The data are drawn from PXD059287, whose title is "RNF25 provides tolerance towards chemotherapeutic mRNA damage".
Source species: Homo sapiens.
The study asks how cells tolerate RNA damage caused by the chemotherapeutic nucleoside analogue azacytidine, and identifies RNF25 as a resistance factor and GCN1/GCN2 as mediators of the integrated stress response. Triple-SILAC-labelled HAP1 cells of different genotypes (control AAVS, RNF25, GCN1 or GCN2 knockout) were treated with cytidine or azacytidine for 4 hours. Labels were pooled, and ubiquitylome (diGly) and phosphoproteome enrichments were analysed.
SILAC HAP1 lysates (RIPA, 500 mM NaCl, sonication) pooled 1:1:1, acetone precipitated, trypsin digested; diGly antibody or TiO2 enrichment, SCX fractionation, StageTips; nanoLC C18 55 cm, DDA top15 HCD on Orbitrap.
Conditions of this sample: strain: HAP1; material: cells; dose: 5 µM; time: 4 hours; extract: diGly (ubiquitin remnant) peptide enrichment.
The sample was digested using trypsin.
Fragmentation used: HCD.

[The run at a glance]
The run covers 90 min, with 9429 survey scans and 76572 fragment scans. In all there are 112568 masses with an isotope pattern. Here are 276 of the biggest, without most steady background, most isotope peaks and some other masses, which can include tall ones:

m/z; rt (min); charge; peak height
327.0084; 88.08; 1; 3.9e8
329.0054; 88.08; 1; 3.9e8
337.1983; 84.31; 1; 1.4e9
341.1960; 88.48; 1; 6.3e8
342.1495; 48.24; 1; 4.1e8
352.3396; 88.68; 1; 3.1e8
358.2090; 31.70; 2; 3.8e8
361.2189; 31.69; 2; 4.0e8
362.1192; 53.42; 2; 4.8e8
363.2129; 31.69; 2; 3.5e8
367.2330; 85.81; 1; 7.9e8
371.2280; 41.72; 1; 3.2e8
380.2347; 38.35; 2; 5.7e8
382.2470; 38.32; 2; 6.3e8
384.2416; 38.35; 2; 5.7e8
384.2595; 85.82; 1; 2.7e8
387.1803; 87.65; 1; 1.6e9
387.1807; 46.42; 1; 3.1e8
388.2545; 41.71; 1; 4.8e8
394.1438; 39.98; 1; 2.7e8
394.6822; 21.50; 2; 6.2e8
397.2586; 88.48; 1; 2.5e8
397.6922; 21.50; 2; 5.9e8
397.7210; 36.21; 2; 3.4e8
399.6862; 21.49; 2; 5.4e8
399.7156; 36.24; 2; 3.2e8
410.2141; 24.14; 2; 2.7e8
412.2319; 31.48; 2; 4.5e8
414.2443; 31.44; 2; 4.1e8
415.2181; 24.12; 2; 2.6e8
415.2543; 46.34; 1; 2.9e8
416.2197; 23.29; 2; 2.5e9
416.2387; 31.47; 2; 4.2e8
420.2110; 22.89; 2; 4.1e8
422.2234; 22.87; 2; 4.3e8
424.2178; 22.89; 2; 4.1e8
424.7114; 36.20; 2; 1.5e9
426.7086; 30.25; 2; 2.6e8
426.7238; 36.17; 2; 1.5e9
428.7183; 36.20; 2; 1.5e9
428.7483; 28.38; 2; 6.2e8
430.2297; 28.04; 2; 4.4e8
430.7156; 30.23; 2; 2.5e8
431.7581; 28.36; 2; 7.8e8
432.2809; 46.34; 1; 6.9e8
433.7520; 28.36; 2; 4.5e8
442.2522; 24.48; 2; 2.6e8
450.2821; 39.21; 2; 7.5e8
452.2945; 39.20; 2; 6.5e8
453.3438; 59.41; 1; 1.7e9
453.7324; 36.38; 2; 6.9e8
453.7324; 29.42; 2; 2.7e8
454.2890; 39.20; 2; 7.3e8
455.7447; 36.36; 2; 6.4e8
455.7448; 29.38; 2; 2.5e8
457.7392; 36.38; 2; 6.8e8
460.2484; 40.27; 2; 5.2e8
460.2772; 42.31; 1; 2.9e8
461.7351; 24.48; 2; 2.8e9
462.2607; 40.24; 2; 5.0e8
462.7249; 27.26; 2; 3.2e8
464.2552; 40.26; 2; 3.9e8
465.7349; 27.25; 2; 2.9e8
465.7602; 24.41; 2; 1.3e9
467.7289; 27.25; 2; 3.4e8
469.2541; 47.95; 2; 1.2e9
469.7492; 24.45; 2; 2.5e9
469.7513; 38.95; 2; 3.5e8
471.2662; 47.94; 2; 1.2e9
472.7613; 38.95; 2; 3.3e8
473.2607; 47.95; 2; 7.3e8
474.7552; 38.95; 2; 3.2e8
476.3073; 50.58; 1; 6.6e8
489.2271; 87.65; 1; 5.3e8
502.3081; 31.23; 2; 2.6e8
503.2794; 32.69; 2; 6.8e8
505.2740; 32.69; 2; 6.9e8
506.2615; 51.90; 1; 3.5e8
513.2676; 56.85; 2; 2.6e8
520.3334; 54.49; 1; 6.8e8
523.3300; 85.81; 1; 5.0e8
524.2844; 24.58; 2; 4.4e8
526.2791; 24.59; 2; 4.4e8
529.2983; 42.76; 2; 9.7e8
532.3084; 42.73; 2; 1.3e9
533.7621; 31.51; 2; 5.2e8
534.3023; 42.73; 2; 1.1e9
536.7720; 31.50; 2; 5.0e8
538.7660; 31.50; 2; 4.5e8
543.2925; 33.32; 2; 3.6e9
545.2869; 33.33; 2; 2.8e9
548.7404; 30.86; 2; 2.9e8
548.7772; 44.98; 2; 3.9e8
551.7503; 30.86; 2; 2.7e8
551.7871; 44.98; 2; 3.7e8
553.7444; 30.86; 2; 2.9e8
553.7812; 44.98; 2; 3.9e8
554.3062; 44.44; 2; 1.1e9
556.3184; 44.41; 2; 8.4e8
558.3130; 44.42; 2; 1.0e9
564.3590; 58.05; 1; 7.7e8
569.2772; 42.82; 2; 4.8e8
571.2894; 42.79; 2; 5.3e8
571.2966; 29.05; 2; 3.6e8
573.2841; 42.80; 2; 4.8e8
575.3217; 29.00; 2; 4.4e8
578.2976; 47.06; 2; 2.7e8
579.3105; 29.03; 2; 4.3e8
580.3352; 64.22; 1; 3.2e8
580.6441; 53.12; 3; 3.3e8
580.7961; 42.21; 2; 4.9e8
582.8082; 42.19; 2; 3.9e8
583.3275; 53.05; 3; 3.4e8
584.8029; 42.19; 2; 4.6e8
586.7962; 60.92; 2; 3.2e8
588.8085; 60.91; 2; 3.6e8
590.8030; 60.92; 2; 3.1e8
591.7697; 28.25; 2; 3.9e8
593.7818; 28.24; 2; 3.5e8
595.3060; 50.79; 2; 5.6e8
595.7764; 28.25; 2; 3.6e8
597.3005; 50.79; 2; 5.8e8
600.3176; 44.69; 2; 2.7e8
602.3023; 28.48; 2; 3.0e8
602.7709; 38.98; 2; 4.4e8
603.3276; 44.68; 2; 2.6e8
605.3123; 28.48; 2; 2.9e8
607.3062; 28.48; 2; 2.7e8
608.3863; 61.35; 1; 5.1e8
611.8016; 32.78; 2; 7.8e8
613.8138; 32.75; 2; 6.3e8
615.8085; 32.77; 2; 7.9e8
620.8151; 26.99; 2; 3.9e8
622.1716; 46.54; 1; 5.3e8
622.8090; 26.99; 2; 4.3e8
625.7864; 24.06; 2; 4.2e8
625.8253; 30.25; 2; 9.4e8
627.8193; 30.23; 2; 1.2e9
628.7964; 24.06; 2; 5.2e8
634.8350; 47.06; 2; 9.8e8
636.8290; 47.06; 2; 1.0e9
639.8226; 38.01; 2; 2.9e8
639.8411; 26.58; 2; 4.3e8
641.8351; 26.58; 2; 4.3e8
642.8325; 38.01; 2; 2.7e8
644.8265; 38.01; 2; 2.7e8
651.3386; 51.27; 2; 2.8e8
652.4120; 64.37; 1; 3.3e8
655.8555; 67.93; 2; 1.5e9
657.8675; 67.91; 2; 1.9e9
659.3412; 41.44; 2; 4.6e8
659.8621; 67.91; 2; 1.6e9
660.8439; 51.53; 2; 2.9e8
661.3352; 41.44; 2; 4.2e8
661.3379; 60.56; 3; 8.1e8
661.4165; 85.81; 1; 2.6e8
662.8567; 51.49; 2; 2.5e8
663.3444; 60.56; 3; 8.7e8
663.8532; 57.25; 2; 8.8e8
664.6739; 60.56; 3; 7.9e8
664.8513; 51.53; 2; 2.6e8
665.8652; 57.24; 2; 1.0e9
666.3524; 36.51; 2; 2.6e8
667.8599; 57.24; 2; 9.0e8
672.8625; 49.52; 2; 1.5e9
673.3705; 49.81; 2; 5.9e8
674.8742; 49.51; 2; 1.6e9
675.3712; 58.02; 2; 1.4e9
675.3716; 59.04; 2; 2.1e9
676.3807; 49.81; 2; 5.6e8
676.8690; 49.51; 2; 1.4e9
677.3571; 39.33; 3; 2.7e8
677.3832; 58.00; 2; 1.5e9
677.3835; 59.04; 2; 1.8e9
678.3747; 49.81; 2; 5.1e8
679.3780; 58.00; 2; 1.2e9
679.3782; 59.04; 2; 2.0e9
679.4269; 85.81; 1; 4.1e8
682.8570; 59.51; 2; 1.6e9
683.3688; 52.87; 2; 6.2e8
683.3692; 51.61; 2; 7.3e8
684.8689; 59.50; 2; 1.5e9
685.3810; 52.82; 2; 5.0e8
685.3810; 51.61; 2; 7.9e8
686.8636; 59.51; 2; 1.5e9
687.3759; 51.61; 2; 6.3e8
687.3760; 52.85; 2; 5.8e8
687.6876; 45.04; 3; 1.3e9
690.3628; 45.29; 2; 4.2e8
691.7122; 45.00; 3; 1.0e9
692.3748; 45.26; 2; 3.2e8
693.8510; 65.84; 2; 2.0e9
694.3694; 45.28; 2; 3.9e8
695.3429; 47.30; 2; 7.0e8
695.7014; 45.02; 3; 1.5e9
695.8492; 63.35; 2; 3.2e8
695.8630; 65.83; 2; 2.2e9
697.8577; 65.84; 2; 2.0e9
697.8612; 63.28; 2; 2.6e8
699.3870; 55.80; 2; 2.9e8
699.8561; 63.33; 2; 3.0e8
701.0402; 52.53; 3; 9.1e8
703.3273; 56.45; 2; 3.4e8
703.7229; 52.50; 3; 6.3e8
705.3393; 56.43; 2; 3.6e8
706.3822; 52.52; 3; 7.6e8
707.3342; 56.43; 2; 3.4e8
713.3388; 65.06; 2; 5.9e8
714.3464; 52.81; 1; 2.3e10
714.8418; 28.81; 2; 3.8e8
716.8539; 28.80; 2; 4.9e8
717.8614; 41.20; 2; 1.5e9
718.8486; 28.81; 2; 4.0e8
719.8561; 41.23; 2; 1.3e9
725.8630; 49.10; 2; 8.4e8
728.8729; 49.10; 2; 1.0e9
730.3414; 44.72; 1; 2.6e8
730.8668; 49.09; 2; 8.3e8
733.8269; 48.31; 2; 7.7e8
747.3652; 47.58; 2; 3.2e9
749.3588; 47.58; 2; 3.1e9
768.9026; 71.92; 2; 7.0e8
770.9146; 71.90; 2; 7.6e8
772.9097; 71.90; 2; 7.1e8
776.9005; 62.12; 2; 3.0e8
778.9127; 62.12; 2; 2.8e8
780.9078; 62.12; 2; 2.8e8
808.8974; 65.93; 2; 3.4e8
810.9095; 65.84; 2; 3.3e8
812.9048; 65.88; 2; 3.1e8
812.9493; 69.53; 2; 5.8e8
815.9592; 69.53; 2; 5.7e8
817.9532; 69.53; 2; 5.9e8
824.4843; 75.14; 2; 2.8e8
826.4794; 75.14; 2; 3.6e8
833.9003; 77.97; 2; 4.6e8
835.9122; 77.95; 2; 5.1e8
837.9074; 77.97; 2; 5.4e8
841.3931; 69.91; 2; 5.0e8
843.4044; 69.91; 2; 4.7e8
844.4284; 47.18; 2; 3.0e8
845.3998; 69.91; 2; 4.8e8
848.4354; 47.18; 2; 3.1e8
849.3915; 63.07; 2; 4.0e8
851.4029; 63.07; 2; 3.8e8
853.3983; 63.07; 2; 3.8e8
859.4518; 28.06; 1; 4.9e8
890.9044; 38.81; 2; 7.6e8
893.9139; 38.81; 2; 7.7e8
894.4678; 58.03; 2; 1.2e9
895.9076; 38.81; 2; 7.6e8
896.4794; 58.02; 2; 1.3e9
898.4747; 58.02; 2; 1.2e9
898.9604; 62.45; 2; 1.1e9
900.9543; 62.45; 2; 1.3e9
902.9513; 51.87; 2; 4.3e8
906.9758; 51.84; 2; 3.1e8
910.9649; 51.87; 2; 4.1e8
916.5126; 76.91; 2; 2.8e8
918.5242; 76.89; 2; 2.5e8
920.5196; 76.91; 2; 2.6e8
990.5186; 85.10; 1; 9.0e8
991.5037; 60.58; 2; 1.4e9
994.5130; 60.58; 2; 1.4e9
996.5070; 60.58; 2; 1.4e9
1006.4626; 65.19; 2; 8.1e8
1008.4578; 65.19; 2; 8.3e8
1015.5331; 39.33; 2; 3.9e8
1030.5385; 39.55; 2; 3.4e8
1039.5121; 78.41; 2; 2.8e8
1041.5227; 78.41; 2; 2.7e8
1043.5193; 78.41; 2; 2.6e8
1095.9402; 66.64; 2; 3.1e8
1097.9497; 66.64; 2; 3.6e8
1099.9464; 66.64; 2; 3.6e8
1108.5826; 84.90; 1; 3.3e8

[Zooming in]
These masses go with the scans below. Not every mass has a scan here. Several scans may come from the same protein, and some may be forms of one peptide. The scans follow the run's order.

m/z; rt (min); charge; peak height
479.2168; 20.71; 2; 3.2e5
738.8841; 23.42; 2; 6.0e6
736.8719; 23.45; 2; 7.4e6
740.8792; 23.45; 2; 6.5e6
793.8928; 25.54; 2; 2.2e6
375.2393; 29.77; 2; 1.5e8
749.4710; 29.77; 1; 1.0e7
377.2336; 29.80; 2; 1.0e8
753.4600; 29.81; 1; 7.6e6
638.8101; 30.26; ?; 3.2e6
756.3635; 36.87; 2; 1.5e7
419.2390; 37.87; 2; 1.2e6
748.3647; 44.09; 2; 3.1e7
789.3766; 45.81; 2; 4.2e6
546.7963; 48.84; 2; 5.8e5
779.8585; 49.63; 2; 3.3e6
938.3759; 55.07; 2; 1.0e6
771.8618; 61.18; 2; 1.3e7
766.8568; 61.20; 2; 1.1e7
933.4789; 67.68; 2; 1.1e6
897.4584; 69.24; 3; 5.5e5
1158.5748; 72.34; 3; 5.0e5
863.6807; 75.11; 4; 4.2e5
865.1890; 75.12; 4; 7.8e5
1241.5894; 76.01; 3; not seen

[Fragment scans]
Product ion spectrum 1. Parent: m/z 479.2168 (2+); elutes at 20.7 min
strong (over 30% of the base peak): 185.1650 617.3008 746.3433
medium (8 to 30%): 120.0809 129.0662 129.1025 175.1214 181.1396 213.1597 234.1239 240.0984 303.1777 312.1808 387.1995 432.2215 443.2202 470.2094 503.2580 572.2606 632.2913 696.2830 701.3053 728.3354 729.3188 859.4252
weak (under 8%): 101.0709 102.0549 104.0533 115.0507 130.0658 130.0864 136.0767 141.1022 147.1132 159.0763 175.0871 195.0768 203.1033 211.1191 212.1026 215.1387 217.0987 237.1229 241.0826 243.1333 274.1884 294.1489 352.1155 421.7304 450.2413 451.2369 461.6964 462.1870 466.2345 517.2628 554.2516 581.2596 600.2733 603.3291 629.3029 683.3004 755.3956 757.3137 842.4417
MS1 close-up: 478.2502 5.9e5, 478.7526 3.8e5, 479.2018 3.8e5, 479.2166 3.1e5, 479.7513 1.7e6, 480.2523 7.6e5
Likeliest peptide: QQEEMMR[+6.0201]
Confidence: 0.90
Protein: Non-POU domain-containing octamer-binding protein (NONO, Q15233)
Matched peaks: 181.1396 -> y1; 312.1808 -> y2; 443.2202 -> y3; 572.2606 -> y4; 701.3053 -> y5; 554.2516 -> y4-H2O; 683.3004 -> y5-H2O; 240.0984 -> b2-NH3; 101.0709 -> a1; 470.2094 -> parent-H2O^2; 102.0549 -> E immonium; 104.0533 -> M immonium

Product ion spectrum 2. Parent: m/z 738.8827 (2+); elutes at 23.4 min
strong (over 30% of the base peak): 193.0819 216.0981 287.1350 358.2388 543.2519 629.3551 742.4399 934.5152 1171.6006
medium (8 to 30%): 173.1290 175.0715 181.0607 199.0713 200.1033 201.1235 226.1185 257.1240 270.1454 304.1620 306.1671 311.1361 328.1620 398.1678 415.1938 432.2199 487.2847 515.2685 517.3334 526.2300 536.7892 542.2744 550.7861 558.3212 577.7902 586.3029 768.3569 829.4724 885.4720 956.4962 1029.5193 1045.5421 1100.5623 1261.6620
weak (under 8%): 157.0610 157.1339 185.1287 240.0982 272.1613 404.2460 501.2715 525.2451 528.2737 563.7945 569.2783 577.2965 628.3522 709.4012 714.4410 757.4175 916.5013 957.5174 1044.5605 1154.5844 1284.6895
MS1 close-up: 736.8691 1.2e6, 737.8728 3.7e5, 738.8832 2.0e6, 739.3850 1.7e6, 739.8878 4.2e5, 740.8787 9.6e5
Likeliest peptide: SQAQQPQK[+4.0251]EAALSS
Confidence: 0.99
Protein: Protein LSM12 (LSM12, Q3MHD2)
Matched peaks: 193.0819 -> y2; 306.1671 -> y3; 709.4012 -> y7; 934.5152 -> y9; 1261.6620 -> y12; 216.0981 -> b2; 287.1350 -> b3; 415.1938 -> b4; 543.2519 -> b5; 768.3569 -> b7; 1029.5193 -> b9; 515.2685 -> b9^2; 1100.5623 -> b10; 550.7861 -> b10^2; 1171.6006 -> b11; 586.3029 -> b11^2; 1284.6895 -> b12; 175.0715 -> y2-H2O; 916.5013 -> y9-H2O; 1044.5605 -> y10-H2O; 1045.5421 -> y10-NH3; 199.0713 -> b2-NH3; 398.1678 -> b4-NH3; 525.2451 -> b5-H2O; 526.2300 -> b5-NH3; 542.2744 -> b10-NH3^2; 1154.5844 -> b11-NH3; 577.2965 -> b11-H2O^2; 577.7902 -> b11-NH3^2; 157.1339 -> AL-CO internal; 173.1290 -> LS-CO internal; 185.1287 -> AL internal; 200.1033 -> QA internal; 201.1235 -> LS internal; 226.1185 -> QP internal; 257.1240 -> QQ internal; 272.1613 -> ALS internal; 328.1620 -> QAQ internal; 358.2388 -> PQK[+4.0251] internal; 404.2460 -> K[+4.0251]EAA internal; 487.2847 -> PQK[+4.0251]E internal; 558.3212 -> PQK[+4.0251]EA internal; 629.3551 -> PQK[+4.0251]EAA internal

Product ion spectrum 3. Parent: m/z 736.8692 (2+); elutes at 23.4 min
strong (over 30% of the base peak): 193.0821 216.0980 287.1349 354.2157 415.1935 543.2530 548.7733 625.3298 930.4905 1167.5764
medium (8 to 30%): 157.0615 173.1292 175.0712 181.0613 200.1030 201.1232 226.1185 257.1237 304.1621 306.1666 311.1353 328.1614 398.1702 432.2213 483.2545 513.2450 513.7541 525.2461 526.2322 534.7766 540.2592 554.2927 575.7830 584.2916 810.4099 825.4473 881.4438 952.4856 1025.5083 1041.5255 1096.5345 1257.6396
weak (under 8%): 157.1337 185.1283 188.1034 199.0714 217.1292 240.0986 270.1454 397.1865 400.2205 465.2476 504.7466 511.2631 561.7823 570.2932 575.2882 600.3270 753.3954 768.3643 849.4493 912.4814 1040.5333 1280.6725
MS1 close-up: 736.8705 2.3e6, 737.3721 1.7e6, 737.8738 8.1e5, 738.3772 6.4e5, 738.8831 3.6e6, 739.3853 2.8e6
Compared with scan 2, the neutral mass is about 4.03 Da lighter. Shared peaks include that scan's b2, b3, b4, b5, b7, y2 and y3. Moved by the same mass, divided by the ion's charge: that scan's b9 to 1025.5083, b10 to 1096.5345, b10^2 to 548.7733, b11 to 1167.5764, b11^2 to 584.2916.
Likeliest peptide: SQAQQPQKEAALSS
Confidence: 0.99
Protein: Protein LSM12 (LSM12, Q3MHD2)
Matched peaks: 193.0821 -> y2; 306.1666 -> y3; 930.4905 -> y9; 1257.6396 -> y12; 216.0980 -> b2; 287.1349 -> b3; 415.1935 -> b4; 543.2530 -> b5; 768.3643 -> b7; 1025.5083 -> b9; 1096.5345 -> b10; 548.7733 -> b10^2; 1167.5764 -> b11; 584.2916 -> b11^2; 175.0712 -> y2-H2O; 912.4814 -> y9-H2O; 1040.5333 -> y10-H2O; 1041.5255 -> y10-NH3; 199.0714 -> b2-NH3; 397.1865 -> b4-H2O; 398.1702 -> b4-NH3; 525.2461 -> b5-H2O; 504.7466 -> b9-NH3^2; 540.2592 -> b10-NH3^2; 575.2882 -> b11-H2O^2; 575.7830 -> b11-NH3^2; 188.1034 -> a2; 157.1337 -> AL-CO internal; 173.1292 -> LS-CO internal; 185.1283 -> AL internal; 200.1030 -> QA internal; 201.1232 -> LS internal; 226.1185 -> QP internal; 257.1237 -> QQ internal; 328.1614 -> QAQ internal; 354.2157 -> PQK internal; 400.2205 -> KEAA internal; 483.2545 -> PQKE internal; 554.2927 -> PQKEA internal; 625.3298 -> PQKEAA internal

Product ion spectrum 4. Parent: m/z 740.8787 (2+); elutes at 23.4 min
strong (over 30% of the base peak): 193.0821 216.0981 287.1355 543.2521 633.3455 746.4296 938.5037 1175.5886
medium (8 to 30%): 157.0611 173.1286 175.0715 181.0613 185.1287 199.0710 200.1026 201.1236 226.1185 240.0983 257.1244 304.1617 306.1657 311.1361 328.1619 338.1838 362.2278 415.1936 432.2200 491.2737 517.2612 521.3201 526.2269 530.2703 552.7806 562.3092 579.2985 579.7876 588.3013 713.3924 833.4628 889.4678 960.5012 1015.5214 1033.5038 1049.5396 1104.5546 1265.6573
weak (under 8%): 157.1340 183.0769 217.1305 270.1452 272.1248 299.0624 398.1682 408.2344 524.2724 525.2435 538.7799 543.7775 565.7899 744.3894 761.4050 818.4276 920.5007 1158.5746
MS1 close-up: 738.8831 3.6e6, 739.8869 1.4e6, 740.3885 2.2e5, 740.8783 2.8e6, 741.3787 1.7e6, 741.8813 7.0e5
Compared with scan 3, this peptide measures about 8.02 Da heavier. The peaks in common include that scan's b2, b3, b4, b5, y2 and y3. Shifted by that mass, divided by the ion's charge: scan 3's b10 to 1104.5546, b10^2 to 552.7806, b11 to 1175.5886, b11^2 to 588.3013, y9 to 938.5037.
Likeliest peptide: SQAQQPQK[+8.0142]EAALSS
Confidence: 0.99
Protein: Protein LSM12 (LSM12, Q3MHD2)
Matched peaks: 193.0821 -> y2; 306.1657 -> y3; 713.3924 -> y7; 938.5037 -> y9; 1265.6573 -> y12; 216.0981 -> b2; 287.1355 -> b3; 415.1936 -> b4; 543.2521 -> b5; 517.2612 -> b9^2; 1104.5546 -> b10; 552.7806 -> b10^2; 1175.5886 -> b11; 588.3013 -> b11^2; 175.0715 -> y2-H2O; 920.5007 -> y9-H2O; 1049.5396 -> y10-NH3; 199.0710 -> b2-NH3; 398.1682 -> b4-NH3; 525.2435 -> b5-H2O; 526.2269 -> b5-NH3; 543.7775 -> b10-H2O^2; 579.2985 -> b11-H2O^2; 579.7876 -> b11-NH3^2; 157.1340 -> AL-CO internal; 173.1286 -> LS-CO internal; 185.1287 -> AL internal; 200.1026 -> QA internal; 201.1236 -> LS internal; 226.1185 -> QP internal; 257.1244 -> QQ internal; 272.1248 -> EAA internal; 328.1619 -> QAQ internal; 362.2278 -> PQK[+8.0142] internal; 408.2344 -> K[+8.0142]EAA internal; 491.2737 -> PQK[+8.0142]E internal; 562.3092 -> PQK[+8.0142]EA internal; 633.3455 -> PQK[+8.0142]EAA internal

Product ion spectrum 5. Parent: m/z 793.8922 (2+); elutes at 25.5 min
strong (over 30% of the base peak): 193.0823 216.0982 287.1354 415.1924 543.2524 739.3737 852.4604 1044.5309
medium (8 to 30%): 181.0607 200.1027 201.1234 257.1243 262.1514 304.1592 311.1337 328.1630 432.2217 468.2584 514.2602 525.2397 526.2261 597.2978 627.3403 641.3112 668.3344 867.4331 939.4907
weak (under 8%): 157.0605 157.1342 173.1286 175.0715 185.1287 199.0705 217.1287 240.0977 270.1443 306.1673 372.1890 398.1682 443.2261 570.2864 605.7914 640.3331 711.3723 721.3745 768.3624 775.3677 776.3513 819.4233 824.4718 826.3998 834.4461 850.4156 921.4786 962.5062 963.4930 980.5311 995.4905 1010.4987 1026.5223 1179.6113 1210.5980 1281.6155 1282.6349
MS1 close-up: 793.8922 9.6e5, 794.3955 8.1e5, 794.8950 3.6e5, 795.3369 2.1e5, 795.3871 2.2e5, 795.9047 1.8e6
Relative to scan 3, the neutral mass is about 114.05 Da heavier. Recurring here: that scan's b2, b3, b4, b5, b7, y2 and y3. Moved by the same mass, divided by the ion's charge: that scan's b10 to 1210.5980, b10^2 to 605.7914, b11 to 1281.6155, b11^2 to 641.3112, y9 to 1044.5309.
Likeliest peptide: SQAQQPQK[+114.0429]EAALSS
Confidence: 0.99
Protein: Protein LSM12 (LSM12, Q3MHD2)
Matched peaks: 193.0823 -> y2; 306.1673 -> y3; 819.4233 -> y7; 1044.5309 -> y9; 216.0982 -> b2; 287.1354 -> b3; 415.1924 -> b4; 543.2524 -> b5; 768.3624 -> b7; 1010.4987 -> b8; 570.2864 -> b9^2; 1210.5980 -> b10; 605.7914 -> b10^2; 1281.6155 -> b11; 641.3112 -> b11^2; 175.0715 -> y2-H2O; 1026.5223 -> y9-H2O; 514.2602 -> y9-NH3^2; 1282.6349 -> y11-H2O; 199.0705 -> b2-NH3; 398.1682 -> b4-NH3; 525.2397 -> b5-H2O; 526.2261 -> b5-NH3; 157.1342 -> AL-CO internal; 173.1286 -> LS-CO internal; 185.1287 -> AL internal; 200.1027 -> QA internal; 201.1234 -> LS internal; 257.1243 -> QQ internal; 328.1630 -> QAQ internal; 372.1890 -> K[+114.0429]E internal; 443.2261 -> K[+114.0429]EA internal; 468.2584 -> PQK[+114.0429] internal; 597.2978 -> PQK[+114.0429]E internal; 668.3344 -> PQK[+114.0429]EA internal; 739.3737 -> PQK[+114.0429]EAA internal

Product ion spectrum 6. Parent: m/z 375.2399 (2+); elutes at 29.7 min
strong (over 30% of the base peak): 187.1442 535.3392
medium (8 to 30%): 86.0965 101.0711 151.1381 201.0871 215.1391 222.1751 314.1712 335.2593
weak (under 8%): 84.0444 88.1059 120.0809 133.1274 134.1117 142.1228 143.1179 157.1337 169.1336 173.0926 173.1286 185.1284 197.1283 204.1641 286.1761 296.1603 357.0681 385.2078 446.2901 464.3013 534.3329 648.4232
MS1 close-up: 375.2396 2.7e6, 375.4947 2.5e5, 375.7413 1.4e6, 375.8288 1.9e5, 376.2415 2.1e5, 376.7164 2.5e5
Likeliest peptide: TLAEIAK[+4.0251]
Confidence: 0.99
Protein: Non-POU domain-containing octamer-binding protein (NONO, Q15233) (or a close relative)
Matched peaks: 151.1381 -> y1; 222.1751 -> y2; 335.2593 -> y3; 464.3013 -> y4; 535.3392 -> y5; 648.4232 -> y6; 215.1391 -> b2; 286.1761 -> b3; 133.1274 -> y1-H2O; 134.1117 -> y1-NH3; 204.1641 -> y2-H2O; 446.2901 -> y4-H2O; 197.1283 -> b2-H2O; 187.1442 -> a2; 157.1337 -> LA-CO internal; 173.0926 -> AE-CO internal; 185.1284 -> LA internal; 201.0871 -> AE internal; 296.1603 -> LAE-H2O internal; 314.1712 -> LAE internal; 385.2078 -> AEIA internal; 84.0444 -> E-H2O immonium; 86.0965 -> L/I immonium

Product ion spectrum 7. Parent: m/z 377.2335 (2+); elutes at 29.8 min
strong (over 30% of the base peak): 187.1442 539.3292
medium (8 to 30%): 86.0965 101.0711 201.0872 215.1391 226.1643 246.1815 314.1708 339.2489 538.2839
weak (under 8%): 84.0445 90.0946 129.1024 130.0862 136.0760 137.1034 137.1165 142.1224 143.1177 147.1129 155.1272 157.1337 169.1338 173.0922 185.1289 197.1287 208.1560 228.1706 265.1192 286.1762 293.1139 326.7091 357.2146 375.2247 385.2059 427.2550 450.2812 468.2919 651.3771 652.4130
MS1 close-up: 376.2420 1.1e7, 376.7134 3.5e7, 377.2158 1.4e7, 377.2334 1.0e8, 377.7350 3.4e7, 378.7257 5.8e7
Compared with scan 6, this peptide measures about 3.99 Da heavier. Shared peaks include that scan's b2 and b3. Moved by the same mass: that scan's y1 to 155.1272, y2 to 226.1643, y3 to 339.2489, y4 to 468.2919, y5 to 539.3292.
Likeliest peptide: TLAEIAK[+8.0142]
Confidence: 0.99
Protein: Non-POU domain-containing octamer-binding protein (NONO, Q15233) (or a close relative)
Matched peaks: 155.1272 -> y1; 226.1643 -> y2; 339.2489 -> y3; 468.2919 -> y4; 539.3292 -> y5; 652.4130 -> y6; 326.7091 -> y6^2; 215.1391 -> b2; 286.1762 -> b3; 137.1165 -> y1-H2O; 450.2812 -> y4-H2O; 197.1287 -> b2-H2O; 187.1442 -> a2; 157.1337 -> LA-CO internal; 173.0922 -> AE-CO internal; 185.1289 -> LA internal; 201.0872 -> AE internal; 314.1708 -> LAE internal; 385.2059 -> AEIA internal; 427.2550 -> LAEI internal; 84.0445 -> E-H2O immonium; 86.0965 -> L/I immonium

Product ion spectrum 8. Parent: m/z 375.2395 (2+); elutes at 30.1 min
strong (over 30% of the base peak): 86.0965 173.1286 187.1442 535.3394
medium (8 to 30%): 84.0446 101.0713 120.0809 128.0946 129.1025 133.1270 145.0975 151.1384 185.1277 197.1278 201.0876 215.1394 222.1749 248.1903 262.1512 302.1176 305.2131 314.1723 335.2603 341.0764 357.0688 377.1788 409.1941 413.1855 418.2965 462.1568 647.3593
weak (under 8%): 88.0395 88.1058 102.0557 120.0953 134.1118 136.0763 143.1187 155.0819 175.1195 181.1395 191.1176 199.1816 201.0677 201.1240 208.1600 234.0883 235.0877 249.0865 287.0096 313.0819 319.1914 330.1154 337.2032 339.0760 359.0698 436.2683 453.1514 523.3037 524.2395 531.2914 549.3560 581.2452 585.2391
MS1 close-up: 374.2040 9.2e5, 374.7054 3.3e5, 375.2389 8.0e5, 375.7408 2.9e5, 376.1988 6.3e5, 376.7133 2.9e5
The same precursor as scan 6 and at about the same time. The peaks in common include scan 6's b2, y1, y2, y3 and y5.
Likeliest peptide: TLAEIAK[+4.0251]
Confidence: 0.95
Protein: Non-POU domain-containing octamer-binding protein (NONO, Q15233) (or a close relative)
Matched peaks: 151.1384 -> y1; 222.1749 -> y2; 335.2603 -> y3; 535.3394 -> y5; 215.1394 -> b2; 133.1270 -> y1-H2O; 134.1118 -> y1-NH3; 197.1278 -> b2-H2O; 187.1442 -> a2; 314.1723 -> LAE internal; 84.0446 -> E-H2O immonium; 86.0965 -> L/I immonium; 102.0557 -> E immonium

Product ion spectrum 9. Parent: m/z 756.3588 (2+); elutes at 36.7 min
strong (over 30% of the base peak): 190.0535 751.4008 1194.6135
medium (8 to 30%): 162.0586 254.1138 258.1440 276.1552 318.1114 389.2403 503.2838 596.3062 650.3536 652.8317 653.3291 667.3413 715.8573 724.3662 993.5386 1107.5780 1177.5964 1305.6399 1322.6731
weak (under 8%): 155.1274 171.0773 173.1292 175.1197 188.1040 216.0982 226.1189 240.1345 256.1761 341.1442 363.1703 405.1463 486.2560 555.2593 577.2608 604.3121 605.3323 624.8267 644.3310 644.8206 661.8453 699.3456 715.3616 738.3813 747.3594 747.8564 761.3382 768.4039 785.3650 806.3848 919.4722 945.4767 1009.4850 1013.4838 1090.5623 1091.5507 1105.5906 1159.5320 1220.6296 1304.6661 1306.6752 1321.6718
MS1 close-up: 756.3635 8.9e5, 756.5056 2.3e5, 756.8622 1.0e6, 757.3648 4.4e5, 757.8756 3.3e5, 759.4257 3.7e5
Likeliest peptide: [+42.0106]-M[+15.9949]QSNK[+114.0429]TFNLEK
Confidence: 0.99
Protein: Non-POU domain-containing octamer-binding protein (NONO, Q15233)
Matched peaks: 276.1552 -> y2; 389.2403 -> y3; 503.2838 -> y4; 650.3536 -> y5; 751.4008 -> y6; 993.5386 -> y7; 1107.5780 -> y8; 1194.6135 -> y9; 1322.6731 -> y10; 661.8453 -> y10^2; 190.0535 -> b1; 318.1114 -> b2; 405.1463 -> b3; 258.1440 -> y2-H2O; 486.2560 -> y4-NH3; 1090.5623 -> y8-NH3; 1177.5964 -> y9-NH3; 1304.6661 -> y10-H2O; 1305.6399 -> y10-NH3; 652.8317 -> y10-H2O^2; 653.3291 -> y10-NH3^2; 254.1138 -> b2-CH4SO; 341.1442 -> b3-CH4SO; 162.0586 -> a1; 724.3662 -> parent-CH4SO^2; 747.3594 -> parent-H2O^2; 747.8564 -> parent-NH3^2; 188.1040 -> QS-CO internal; 216.0982 -> QS internal; 363.1703 -> TFN internal

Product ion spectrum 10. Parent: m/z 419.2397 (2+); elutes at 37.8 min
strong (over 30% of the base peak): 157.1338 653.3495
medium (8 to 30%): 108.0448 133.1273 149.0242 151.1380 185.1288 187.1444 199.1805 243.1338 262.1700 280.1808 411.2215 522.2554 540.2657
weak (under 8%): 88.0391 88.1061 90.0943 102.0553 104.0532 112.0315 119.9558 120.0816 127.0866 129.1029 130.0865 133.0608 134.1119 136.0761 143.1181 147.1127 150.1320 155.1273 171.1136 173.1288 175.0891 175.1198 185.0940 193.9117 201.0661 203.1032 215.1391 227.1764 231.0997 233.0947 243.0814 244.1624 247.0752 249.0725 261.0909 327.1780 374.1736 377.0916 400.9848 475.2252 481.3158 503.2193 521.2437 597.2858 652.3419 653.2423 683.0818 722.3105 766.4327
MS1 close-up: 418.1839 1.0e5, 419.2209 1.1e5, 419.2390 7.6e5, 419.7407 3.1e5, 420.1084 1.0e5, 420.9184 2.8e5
Likeliest peptide: ALIEMEK[+4.0251]
Confidence: 0.99
Protein: Non-POU domain-containing octamer-binding protein (NONO, Q15233)
Matched peaks: 151.1380 -> y1; 280.1808 -> y2; 411.2215 -> y3; 540.2657 -> y4; 653.3495 -> y5; 327.1780 -> y5^2; 766.4327 -> y6; 185.1288 -> b2; 133.1273 -> y1-H2O; 134.1119 -> y1-NH3; 262.1700 -> y2-H2O; 522.2554 -> y4-H2O; 157.1338 -> a2; 199.1805 -> LI-CO internal; 215.1391 -> IE-CO internal; 227.1764 -> LI internal; 233.0947 -> EM-CO internal; 243.0814 -> EM-H2O internal; 243.1338 -> IE internal; 261.0909 -> EM internal; 374.1736 -> IEM internal; 503.2193 -> IEME internal; 102.0553 -> E immonium; 104.0532 -> M immonium

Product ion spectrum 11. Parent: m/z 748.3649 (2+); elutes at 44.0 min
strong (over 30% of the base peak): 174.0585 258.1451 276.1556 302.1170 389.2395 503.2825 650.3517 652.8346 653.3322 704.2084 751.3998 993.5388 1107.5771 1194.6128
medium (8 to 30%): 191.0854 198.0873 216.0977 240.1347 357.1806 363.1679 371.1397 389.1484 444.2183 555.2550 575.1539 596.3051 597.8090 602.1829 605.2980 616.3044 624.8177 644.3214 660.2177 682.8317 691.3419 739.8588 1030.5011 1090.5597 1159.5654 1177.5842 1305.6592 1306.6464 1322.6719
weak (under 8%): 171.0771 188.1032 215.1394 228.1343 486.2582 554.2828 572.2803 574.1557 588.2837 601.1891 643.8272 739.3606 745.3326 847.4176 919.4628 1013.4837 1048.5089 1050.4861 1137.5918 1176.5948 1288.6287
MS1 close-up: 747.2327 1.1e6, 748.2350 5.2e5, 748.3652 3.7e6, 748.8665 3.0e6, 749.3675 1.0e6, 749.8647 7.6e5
Relative to scan 9, the neutral mass is about 15.99 Da lighter. Shared peaks include that scan's y3, y4, y5, y6, y7, y8, y9 and y10. Moved by the same mass: scan 9's b2 to 302.1170, b3 to 389.1484.
Likeliest peptide: [+42.0106]-MQSNK[+114.0429]TFNLEK
Confidence: 0.99
Protein: Non-POU domain-containing octamer-binding protein (NONO, Q15233)
Matched peaks: 276.1556 -> y2; 389.2395 -> y3; 503.2825 -> y4; 650.3517 -> y5; 751.3998 -> y6; 993.5388 -> y7; 1107.5771 -> y8; 1194.6128 -> y9; 597.8090 -> y9^2; 1322.6719 -> y10; 174.0585 -> b1; 302.1170 -> b2; 389.1484 -> b3; 745.3326 -> b5; 258.1451 -> y2-H2O; 486.2582 -> y4-NH3; 1090.5597 -> y8-NH3; 1176.5948 -> y9-H2O; 1177.5842 -> y9-NH3; 652.8346 -> y10-H2O^2; 653.3322 -> y10-NH3^2; 371.1397 -> b3-H2O; 739.3606 -> parent-H2O^2; 188.1032 -> QS-CO internal; 198.0873 -> QS-H2O internal; 216.0977 -> QS internal; 228.1343 -> NL internal; 363.1679 -> TFN internal; 444.2183 -> SNK[+114.0429] internal; 572.2803 -> QSNK[+114.0429] internal; 739.8588 -> parent-H2O^2 13C

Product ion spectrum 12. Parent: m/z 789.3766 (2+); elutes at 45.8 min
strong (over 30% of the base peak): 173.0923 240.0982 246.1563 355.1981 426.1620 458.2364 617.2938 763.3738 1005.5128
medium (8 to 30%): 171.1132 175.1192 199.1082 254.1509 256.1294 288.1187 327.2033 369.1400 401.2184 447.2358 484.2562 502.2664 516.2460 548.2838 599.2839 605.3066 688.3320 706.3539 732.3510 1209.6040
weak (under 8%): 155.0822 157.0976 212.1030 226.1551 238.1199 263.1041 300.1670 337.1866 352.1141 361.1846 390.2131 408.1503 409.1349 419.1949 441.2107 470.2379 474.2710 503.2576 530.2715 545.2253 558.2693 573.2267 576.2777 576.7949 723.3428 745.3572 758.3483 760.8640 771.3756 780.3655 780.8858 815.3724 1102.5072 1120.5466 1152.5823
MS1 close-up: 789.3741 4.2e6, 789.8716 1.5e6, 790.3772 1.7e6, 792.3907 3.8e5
Likeliest peptide: [-17.0265]-QQEGFK[+114.0429]GTFPDAR
Confidence: 0.99
Protein: Non-POU domain-containing octamer-binding protein (NONO, Q15233)
Matched peaks: 175.1192 -> y1; 246.1563 -> y2; 361.1846 -> y3; 458.2364 -> y4; 605.3066 -> y5; 706.3539 -> y6; 763.3738 -> y7; 1005.5128 -> y8; 503.2576 -> y8^2; 1152.5823 -> y9; 576.7949 -> y9^2; 1209.6040 -> y10; 240.0982 -> b2; 369.1400 -> b3; 426.1620 -> b4; 573.2267 -> b5; 815.3724 -> b6; 441.2107 -> y4-NH3; 745.3572 -> y7-H2O; 352.1141 -> b3-NH3; 408.1503 -> b4-H2O; 409.1349 -> b4-NH3; 1102.5072 -> b9-H2O; 212.1030 -> a2; 780.3655 -> parent-H2O^2; 300.1670 -> K[+114.0429]G internal; 390.2131 -> FK[+114.0429] internal; 447.2358 -> GFK[+114.0429] internal; 548.2838 -> FK[+114.0429]GT internal; 576.2777 -> EGFK[+114.0429] internal

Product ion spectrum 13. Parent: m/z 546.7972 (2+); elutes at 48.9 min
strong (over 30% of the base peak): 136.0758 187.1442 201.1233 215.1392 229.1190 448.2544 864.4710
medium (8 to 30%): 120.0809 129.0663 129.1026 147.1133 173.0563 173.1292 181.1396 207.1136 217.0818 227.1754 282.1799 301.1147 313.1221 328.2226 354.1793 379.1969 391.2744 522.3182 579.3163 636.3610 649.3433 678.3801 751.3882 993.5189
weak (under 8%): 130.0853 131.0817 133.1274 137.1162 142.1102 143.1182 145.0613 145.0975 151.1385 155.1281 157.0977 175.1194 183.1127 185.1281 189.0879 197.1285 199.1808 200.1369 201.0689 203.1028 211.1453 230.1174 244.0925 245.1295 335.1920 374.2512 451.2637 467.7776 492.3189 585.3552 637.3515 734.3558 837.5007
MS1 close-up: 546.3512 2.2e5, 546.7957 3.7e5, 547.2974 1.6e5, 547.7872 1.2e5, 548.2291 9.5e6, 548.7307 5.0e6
Likeliest peptide: VELDNMPLR[+6.0201]
Confidence: 0.99
Protein: Non-POU domain-containing octamer-binding protein (NONO, Q15233)
Matched peaks: 181.1396 -> y1; 391.2744 -> y3; 522.3182 -> y4; 636.3610 -> y5; 751.3882 -> y6; 864.4710 -> y7; 993.5189 -> y8; 229.1190 -> b2; 374.2512 -> y3-NH3; 734.3558 -> y6-NH3; 201.1233 -> a2

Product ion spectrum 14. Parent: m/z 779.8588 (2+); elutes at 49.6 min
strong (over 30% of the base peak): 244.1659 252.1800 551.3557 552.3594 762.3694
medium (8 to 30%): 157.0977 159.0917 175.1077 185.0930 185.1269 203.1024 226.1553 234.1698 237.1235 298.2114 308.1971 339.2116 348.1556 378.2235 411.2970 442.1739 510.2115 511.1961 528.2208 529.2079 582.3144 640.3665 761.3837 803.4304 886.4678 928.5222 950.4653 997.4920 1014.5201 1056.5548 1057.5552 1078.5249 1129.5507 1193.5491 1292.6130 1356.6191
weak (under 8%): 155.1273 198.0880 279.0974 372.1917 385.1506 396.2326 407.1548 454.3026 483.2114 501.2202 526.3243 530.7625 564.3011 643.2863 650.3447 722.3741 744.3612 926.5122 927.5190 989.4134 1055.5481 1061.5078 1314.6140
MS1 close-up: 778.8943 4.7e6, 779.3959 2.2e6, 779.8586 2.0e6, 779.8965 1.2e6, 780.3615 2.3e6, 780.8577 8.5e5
Likeliest peptide: TTYDQM[+15.9949]YNDLLR[+10.0083]
Confidence: 0.99
Protein: RNA polymerase II subunit A C-terminal domain phosphatase SSU72 (SSU72, Q9NP77)
Matched peaks: 185.1269 -> y1; 298.2114 -> y2; 411.2970 -> y3; 526.3243 -> y4; 640.3665 -> y5; 803.4304 -> y6; 950.4653 -> y7; 1078.5249 -> y8; 1193.5491 -> y9; 1356.6191 -> y10; 203.1024 -> b2; 886.4678 -> y7-CH4SO; 1014.5201 -> y8-CH4SO; 1061.5078 -> y8-NH3; 530.7625 -> y8-H2O^2; 1129.5507 -> y9-CH4SO; 1292.6130 -> y10-CH4SO; 185.0930 -> b2-H2O; 348.1556 -> b3-H2O; 175.1077 -> a2; 407.1548 -> YDQ internal

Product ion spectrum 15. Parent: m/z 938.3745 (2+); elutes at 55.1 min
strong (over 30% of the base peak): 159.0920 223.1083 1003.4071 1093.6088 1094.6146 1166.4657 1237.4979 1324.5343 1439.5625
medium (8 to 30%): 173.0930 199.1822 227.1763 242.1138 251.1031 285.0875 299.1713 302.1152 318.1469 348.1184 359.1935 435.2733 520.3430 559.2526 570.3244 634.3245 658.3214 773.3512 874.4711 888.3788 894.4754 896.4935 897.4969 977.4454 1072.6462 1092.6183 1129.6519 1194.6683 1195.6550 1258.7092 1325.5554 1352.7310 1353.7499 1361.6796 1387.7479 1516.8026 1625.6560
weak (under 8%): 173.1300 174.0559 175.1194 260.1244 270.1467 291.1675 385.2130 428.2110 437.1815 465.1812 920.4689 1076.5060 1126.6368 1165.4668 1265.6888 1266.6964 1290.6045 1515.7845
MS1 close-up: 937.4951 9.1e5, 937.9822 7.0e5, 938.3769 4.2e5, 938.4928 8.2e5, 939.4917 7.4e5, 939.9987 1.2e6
Likeliest peptide: SYWDSAYDDDVMENR[+10.0083]
Confidence: 0.99
Protein: Sorting nexin-17 (SNX17, Q15036)
Matched peaks: 299.1713 -> y2; 428.2110 -> y3; 559.2526 -> y4; 658.3214 -> y5; 773.3512 -> y6; 888.3788 -> y7; 1003.4071 -> y8; 1166.4657 -> y9; 1237.4979 -> y10; 1324.5343 -> y11; 1439.5625 -> y12; 1625.6560 -> y13; 251.1031 -> b2; 437.1815 -> b3; 223.1083 -> a2; 302.1152 -> WD internal; 159.0920 -> W immonium

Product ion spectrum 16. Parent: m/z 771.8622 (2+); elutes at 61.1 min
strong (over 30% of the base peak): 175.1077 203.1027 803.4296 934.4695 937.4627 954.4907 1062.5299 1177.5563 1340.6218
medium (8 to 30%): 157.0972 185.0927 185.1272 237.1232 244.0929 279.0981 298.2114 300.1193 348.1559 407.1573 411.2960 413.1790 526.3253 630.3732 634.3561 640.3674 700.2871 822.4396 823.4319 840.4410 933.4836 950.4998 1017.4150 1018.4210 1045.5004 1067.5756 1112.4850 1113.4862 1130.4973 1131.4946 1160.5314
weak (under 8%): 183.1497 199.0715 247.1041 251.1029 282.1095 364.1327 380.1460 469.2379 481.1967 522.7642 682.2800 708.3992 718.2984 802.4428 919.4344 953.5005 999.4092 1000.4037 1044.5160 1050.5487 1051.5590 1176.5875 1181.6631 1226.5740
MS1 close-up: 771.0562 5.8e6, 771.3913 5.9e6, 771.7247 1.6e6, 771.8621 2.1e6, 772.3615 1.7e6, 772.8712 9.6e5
Relative to scan 14, this peptide measures about 15.99 Da lighter. The peaks in common include that scan's b2, y1, y2, y3, y4, y5 and y6. Shifted by that mass: that scan's y7 to 934.4695, y8 to 1062.5299, y9 to 1177.5563, y10 to 1340.6218.
Likeliest peptide: TTYDQMYNDLLR[+10.0083]
Confidence: 0.99
Protein: RNA polymerase II subunit A C-terminal domain phosphatase SSU72 (SSU72, Q9NP77)
Matched peaks: 185.1272 -> y1; 298.2114 -> y2; 411.2960 -> y3; 526.3253 -> y4; 640.3674 -> y5; 803.4296 -> y6; 934.4695 -> y7; 1062.5299 -> y8; 1177.5563 -> y9; 1340.6218 -> y10; 203.1027 -> b2; 481.1967 -> b4; 1044.5160 -> y8-H2O; 1045.5004 -> y8-NH3; 522.7642 -> y8-H2O^2; 1160.5314 -> y9-NH3; 185.0927 -> b2-H2O; 348.1559 -> b3-H2O; 175.1077 -> a2; 244.0929 -> DQ internal; 251.1029 -> YD-CO internal; 279.0981 -> YD internal; 380.1460 -> TYD internal; 407.1573 -> YDQ internal

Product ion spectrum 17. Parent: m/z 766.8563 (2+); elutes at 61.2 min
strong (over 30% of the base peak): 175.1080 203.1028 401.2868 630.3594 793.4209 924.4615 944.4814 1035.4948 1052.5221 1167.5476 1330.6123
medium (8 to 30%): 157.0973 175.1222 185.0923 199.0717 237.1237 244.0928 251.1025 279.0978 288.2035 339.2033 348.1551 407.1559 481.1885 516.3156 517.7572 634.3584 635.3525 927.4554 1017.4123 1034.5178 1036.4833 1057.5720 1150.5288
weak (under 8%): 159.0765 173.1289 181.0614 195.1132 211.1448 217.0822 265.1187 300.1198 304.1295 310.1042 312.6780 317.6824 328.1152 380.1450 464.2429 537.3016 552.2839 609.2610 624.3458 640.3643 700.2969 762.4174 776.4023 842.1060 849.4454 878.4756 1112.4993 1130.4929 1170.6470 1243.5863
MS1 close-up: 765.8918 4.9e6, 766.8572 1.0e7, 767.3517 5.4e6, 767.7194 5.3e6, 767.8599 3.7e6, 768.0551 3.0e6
Compared with scan 16, the neutral mass is about 10.01 Da lighter. Recurring here: scan 16's b2 and b4. Shifted by that mass: that scan's y2 to 288.2035, y3 to 401.2868, y4 to 516.3156, y5 to 630.3594, y6 to 793.4209.
Likeliest peptide: TTYDQMYNDLLR
Confidence: 0.99
Protein: RNA polymerase II subunit A C-terminal domain phosphatase SSU72 (SSU72, Q9NP77)
Matched peaks: 175.1222 -> y1; 288.2035 -> y2; 401.2868 -> y3; 516.3156 -> y4; 630.3594 -> y5; 793.4209 -> y6; 924.4615 -> y7; 1052.5221 -> y8; 1167.5476 -> y9; 1330.6123 -> y10; 203.1028 -> b2; 481.1885 -> b4; 776.4023 -> y6-NH3; 1034.5178 -> y8-H2O; 1035.4948 -> y8-NH3; 517.7572 -> y8-H2O^2; 1150.5288 -> y9-NH3; 185.0923 -> b2-H2O; 348.1551 -> b3-H2O; 175.1080 -> a2; 237.1237 -> TY-CO internal; 244.0928 -> DQ internal; 251.1025 -> YD-CO internal; 265.1187 -> TY internal; 279.0978 -> YD internal; 380.1450 -> TYD internal; 407.1559 -> YDQ internal

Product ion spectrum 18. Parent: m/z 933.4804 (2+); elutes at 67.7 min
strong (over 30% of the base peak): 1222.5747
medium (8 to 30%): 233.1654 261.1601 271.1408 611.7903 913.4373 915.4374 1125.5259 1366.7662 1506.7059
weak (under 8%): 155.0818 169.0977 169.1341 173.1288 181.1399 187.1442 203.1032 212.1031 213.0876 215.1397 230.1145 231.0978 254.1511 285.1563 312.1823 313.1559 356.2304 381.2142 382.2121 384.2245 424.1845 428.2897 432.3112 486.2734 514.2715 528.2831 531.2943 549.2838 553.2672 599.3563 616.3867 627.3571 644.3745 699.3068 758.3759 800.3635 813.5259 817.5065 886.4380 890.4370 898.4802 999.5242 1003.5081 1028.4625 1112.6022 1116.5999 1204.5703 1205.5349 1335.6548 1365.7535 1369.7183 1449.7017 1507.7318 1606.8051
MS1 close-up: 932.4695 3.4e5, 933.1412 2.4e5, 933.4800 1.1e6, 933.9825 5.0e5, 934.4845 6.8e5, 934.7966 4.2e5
Likeliest peptide: LFVGNLPPDITEEEMR[+6.0201]
Confidence: 0.99
Protein: Non-POU domain-containing octamer-binding protein (NONO, Q15233)
Matched peaks: 181.1399 -> y1; 312.1823 -> y2; 699.3068 -> y5; 800.3635 -> y6; 913.4373 -> y7; 1028.4625 -> y8; 1125.5259 -> y9; 1222.5747 -> y10; 611.7903 -> y10^2; 1335.6548 -> y11; 1449.7017 -> y12; 1506.7059 -> y13; 261.1601 -> b2; 531.2943 -> b5; 644.3745 -> b6; 1204.5703 -> y10-H2O; 1205.5349 -> y10-NH3; 514.2715 -> b5-NH3; 627.3571 -> b6-NH3; 233.1654 -> a2; 616.3867 -> a6; 187.1442 -> IT-CO internal; 203.1032 -> TE-CO internal; 213.0876 -> PD internal; 215.1397 -> IT internal; 231.0978 -> TE internal; 271.1408 -> VGN internal; 285.1563 -> GNL internal; 382.2121 -> GNLP internal; 384.2245 -> VGNL internal

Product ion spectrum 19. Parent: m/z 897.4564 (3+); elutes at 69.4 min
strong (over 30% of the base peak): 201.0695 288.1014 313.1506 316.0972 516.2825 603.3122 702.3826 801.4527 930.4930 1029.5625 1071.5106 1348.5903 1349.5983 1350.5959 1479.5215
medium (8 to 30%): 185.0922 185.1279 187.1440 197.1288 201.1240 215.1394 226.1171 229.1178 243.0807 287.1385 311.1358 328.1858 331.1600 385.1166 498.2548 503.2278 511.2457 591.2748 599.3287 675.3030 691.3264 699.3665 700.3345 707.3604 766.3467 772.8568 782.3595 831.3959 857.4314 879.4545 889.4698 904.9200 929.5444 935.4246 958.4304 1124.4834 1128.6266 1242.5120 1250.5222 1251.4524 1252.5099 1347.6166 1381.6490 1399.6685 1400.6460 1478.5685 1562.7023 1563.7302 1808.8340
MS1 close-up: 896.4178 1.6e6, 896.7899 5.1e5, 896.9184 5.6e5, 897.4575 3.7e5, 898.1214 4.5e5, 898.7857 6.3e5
Likeliest peptide: TDGSFVVHDIPSGSYVVEVVSPAYR[+10.0083]
Confidence: 0.90
Protein: Endoplasmic reticulum membrane protein complex subunit 7 (EMC7, Q9NPA0)
Matched peaks: 185.1279 -> y1; 516.2825 -> y4; 603.3122 -> y5; 702.3826 -> y6; 801.4527 -> y7; 930.4930 -> y8; 1029.5625 -> y9; 1128.6266 -> y10; 958.4304 -> b9; 1071.5106 -> b10; 700.3345 -> b14^2; 1562.7023 -> b15; 831.3959 -> b16^2; 331.1600 -> y2-NH3; 1381.6490 -> b14-H2O; 691.3264 -> b14-H2O^2; 772.8568 -> b15-H2O^2; 328.1858 -> VVE internal; 591.2748 -> PSGSYV internal

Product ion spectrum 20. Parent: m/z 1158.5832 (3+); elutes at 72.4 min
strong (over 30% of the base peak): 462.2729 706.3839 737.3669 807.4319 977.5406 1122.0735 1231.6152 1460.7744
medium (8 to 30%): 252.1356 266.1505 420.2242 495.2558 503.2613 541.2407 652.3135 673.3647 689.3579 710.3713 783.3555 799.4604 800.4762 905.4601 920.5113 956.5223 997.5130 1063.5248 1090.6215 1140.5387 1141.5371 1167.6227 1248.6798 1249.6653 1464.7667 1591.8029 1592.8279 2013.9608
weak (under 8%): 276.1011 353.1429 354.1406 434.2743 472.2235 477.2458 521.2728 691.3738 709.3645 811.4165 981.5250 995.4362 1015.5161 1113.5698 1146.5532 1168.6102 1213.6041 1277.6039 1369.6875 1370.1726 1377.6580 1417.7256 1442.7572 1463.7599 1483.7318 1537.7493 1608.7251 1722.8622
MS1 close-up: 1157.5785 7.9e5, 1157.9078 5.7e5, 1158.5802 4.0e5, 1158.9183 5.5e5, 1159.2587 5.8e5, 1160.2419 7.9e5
Likeliest peptide: GAM[+15.9949]PPAPVPAGTPAPPGPATMMPDGTLGLTPPTTER[+6.0201]
Confidence: 0.90
Protein: Non-POU domain-containing octamer-binding protein (NONO, Q15233)
Matched peaks: 706.3839 -> y6; 807.4319 -> y7; 920.5113 -> y8; 977.5406 -> y9; 1090.6215 -> y10; 1248.6798 -> y12; 1460.7744 -> y14; 1591.8029 -> y15; 1722.8622 -> y16; 1122.0735 -> y22^2; 276.1011 -> b3; 541.2407 -> b6; 737.3669 -> b8; 905.4601 -> b10; 1063.5248 -> b12; 1231.6152 -> b14; 2013.9608 -> b22; 495.2558 -> y4-NH3; 689.3579 -> y6-NH3; 673.3647 -> y13-H2O^2; 1442.7572 -> y14-H2O; 477.2458 -> b6-CH4SO; 1167.6227 -> b14-CH4SO; 1213.6041 -> b14-H2O; 252.1356 -> PPG internal; 266.1505 -> PPA internal; 420.2242 -> PAPPG internal; 462.2729 -> PPAPV internal; 521.2728 -> PPGPAT internal

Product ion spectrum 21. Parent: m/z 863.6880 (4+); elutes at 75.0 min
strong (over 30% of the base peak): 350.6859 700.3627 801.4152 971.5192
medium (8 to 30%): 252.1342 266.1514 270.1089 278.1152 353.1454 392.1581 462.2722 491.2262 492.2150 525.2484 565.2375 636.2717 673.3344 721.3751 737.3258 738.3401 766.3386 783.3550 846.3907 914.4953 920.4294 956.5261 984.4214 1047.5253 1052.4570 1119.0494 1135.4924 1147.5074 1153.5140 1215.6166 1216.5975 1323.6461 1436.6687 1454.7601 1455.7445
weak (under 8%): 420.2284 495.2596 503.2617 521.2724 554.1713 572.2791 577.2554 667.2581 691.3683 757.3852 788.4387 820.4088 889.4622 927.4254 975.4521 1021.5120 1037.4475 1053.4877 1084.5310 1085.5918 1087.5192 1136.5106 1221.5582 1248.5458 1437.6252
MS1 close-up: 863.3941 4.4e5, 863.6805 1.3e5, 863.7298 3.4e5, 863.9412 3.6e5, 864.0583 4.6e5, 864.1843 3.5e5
Likeliest peptide: GAMPPAPVPAGTPAPPGPATMMPDGTLGLTPPTTER
Confidence: 0.90
Protein: Non-POU domain-containing octamer-binding protein (NONO, Q15233)
Matched peaks: 700.3627 -> y6; 350.6859 -> y6^2; 801.4152 -> y7; 914.4953 -> y8; 971.5192 -> y9; 1454.7601 -> y14; 1119.0494 -> y22^2; 525.2484 -> b6; 721.3751 -> b8; 889.4622 -> b10; 1047.5253 -> b12; 1215.6166 -> b14; 1455.7445 -> y30-NH3^2; 252.1342 -> PPG internal; 266.1514 -> PPA internal; 270.1089 -> PDG internal; 420.2284 -> PAPPG internal; 462.2722 -> PPAPV internal; 495.2596 -> PAGTPA internal; 521.2724 -> PPGPAT internal

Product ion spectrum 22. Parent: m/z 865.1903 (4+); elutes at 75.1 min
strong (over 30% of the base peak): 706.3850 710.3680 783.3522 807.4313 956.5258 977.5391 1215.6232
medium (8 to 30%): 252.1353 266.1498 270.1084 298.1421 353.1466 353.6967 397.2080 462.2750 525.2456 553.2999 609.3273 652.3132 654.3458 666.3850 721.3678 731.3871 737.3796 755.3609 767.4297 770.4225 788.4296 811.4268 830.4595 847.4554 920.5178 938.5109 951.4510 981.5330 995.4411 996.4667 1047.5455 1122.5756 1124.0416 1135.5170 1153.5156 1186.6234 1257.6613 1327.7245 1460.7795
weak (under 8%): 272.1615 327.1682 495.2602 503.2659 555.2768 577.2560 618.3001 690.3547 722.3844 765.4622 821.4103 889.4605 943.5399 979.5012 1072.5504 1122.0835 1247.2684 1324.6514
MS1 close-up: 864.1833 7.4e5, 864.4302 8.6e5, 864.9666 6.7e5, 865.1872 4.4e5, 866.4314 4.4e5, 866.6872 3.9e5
Relative to scan 21, this peptide measures about 6.01 Da heavier. Shared peaks include that scan's b6, b8, b10, b12 and b14. Moved by the same mass, divided by the ion's charge: that scan's y6 to 706.3850, y6^2 to 353.6967, y7 to 807.4313, y8 to 920.5178, y9 to 977.5391.
Likeliest peptide: GAMPPAPVPAGTPAPPGPATMMPDGTLGLTPPTTER[+6.0201]
Confidence: 0.90
Protein: Non-POU domain-containing octamer-binding protein (NONO, Q15233)
Matched peaks: 609.3273 -> y5; 706.3850 -> y6; 353.6967 -> y6^2; 807.4313 -> y7; 920.5178 -> y8; 977.5391 -> y9; 1460.7795 -> y14; 525.2456 -> b6; 721.3678 -> b8; 889.4605 -> b10; 1047.5455 -> b12; 1215.6232 -> b14; 495.2602 -> y4-NH3; 722.3844 -> y14-NH3^2; 252.1353 -> PPG internal; 266.1498 -> PPA internal; 270.1084 -> PDG internal; 272.1615 -> GTL internal; 327.1682 -> PAGT internal; 397.2080 -> TPPT internal; 462.2750 -> PPAPV internal

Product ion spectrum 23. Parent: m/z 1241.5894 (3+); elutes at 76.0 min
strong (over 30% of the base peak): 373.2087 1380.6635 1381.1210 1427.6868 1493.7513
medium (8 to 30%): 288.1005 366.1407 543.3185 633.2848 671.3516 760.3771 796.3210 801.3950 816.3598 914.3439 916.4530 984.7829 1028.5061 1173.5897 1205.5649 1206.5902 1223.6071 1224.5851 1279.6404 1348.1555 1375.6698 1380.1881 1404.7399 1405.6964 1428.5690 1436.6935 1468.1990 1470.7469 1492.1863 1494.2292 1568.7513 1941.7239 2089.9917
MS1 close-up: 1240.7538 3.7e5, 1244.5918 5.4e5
Likeliest peptide: C[+125.0477]SEGSFLLTTFPRPVTVEPM[+15.9949]DQLDDEEGLPEK picked at isotope +2
Confidence: 0.60
Protein: Non-POU domain-containing octamer-binding protein (NONO, Q15233), if the peptide is right
Matched peaks: 373.2087 -> y3; 543.3185 -> y5; 801.3950 -> y7; 816.3598 -> y14^2; 1205.5649 -> y21^2; 1436.6935 -> y25^2; 2089.9917 -> b18; 1427.6868 -> y25-H2O^2; 288.1005 -> a2

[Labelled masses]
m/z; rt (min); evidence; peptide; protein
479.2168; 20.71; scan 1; QQEEMMR[+6.0201]; NONO
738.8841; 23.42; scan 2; SQAQQPQK[+4.0251]EAALSS; LSM12
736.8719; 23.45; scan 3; SQAQQPQKEAALSS; LSM12
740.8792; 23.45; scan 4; SQAQQPQK[+8.0142]EAALSS; LSM12
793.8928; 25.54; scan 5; SQAQQPQK[+114.0429]EAALSS; LSM12
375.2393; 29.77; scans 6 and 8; TLAEIAK[+4.0251]; NONO (or a close relative)
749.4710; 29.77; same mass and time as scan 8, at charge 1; TLAEIAK[+4.0251]; NONO (or a close relative)
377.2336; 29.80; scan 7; TLAEIAK[+8.0142]; NONO (or a close relative)
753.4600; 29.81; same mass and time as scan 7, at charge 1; TLAEIAK[+8.0142]; NONO (or a close relative)
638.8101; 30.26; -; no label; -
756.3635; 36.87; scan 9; [+42.0106]-M[+15.9949]QSNK[+114.0429]TFNLEK; NONO
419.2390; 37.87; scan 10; ALIEMEK[+4.0251]; NONO
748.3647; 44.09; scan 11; [+42.0106]-MQSNK[+114.0429]TFNLEK; NONO
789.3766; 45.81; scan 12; [-17.0265]-QQEGFK[+114.0429]GTFPDAR; NONO
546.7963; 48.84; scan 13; VELDNMPLR[+6.0201]; NONO
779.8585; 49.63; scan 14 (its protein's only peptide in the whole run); TTYDQM[+15.9949]YNDLLR[+10.0083]; SSU72 (rests on one peptide)
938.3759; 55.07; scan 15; SYWDSAYDDDVMENR[+10.0083]; SNX17
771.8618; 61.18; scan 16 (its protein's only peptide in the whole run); TTYDQMYNDLLR[+10.0083]; SSU72 (rests on one peptide)
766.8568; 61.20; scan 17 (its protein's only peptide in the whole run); TTYDQMYNDLLR; SSU72 (rests on one peptide)
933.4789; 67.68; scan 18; LFVGNLPPDITEEEMR[+6.0201]; NONO
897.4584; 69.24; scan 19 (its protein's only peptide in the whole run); TDGSFVVHDIPSGSYVVEVVSPAYR[+10.0083]; EMC7 (rests on one peptide)
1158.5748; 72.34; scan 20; GAM[+15.9949]PPAPVPAGTPAPPGPATMMPDGTLGLTPPTTER[+6.0201]; NONO
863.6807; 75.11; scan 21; GAMPPAPVPAGTPAPPGPATMMPDGTLGLTPPTTER; NONO
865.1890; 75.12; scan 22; GAMPPAPVPAGTPAPPGPATMMPDGTLGLTPPTTER[+6.0201]; NONO
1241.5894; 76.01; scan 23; C[+125.0477]SEGSFLLTTFPRPVTVEPM[+15.9949]DQLDDEEGLPEK picked at isotope +2 (uncertain); NONO, if the peptide is right

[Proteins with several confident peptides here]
- Scans 1, 6, 7, 8, 9, 10, 11, 12, 13, 18, 20, 21 and 22: 8 peptides of Non-POU domain-containing octamer-binding protein (NONO, Q15233). These scans cover residues 1-11, 76-91, 120-135, 273-279, 358-364, 366-378 and 399-434 of its 471 residues. 1 of the peptides could also come from a close relative. Scan 23 may belong here too.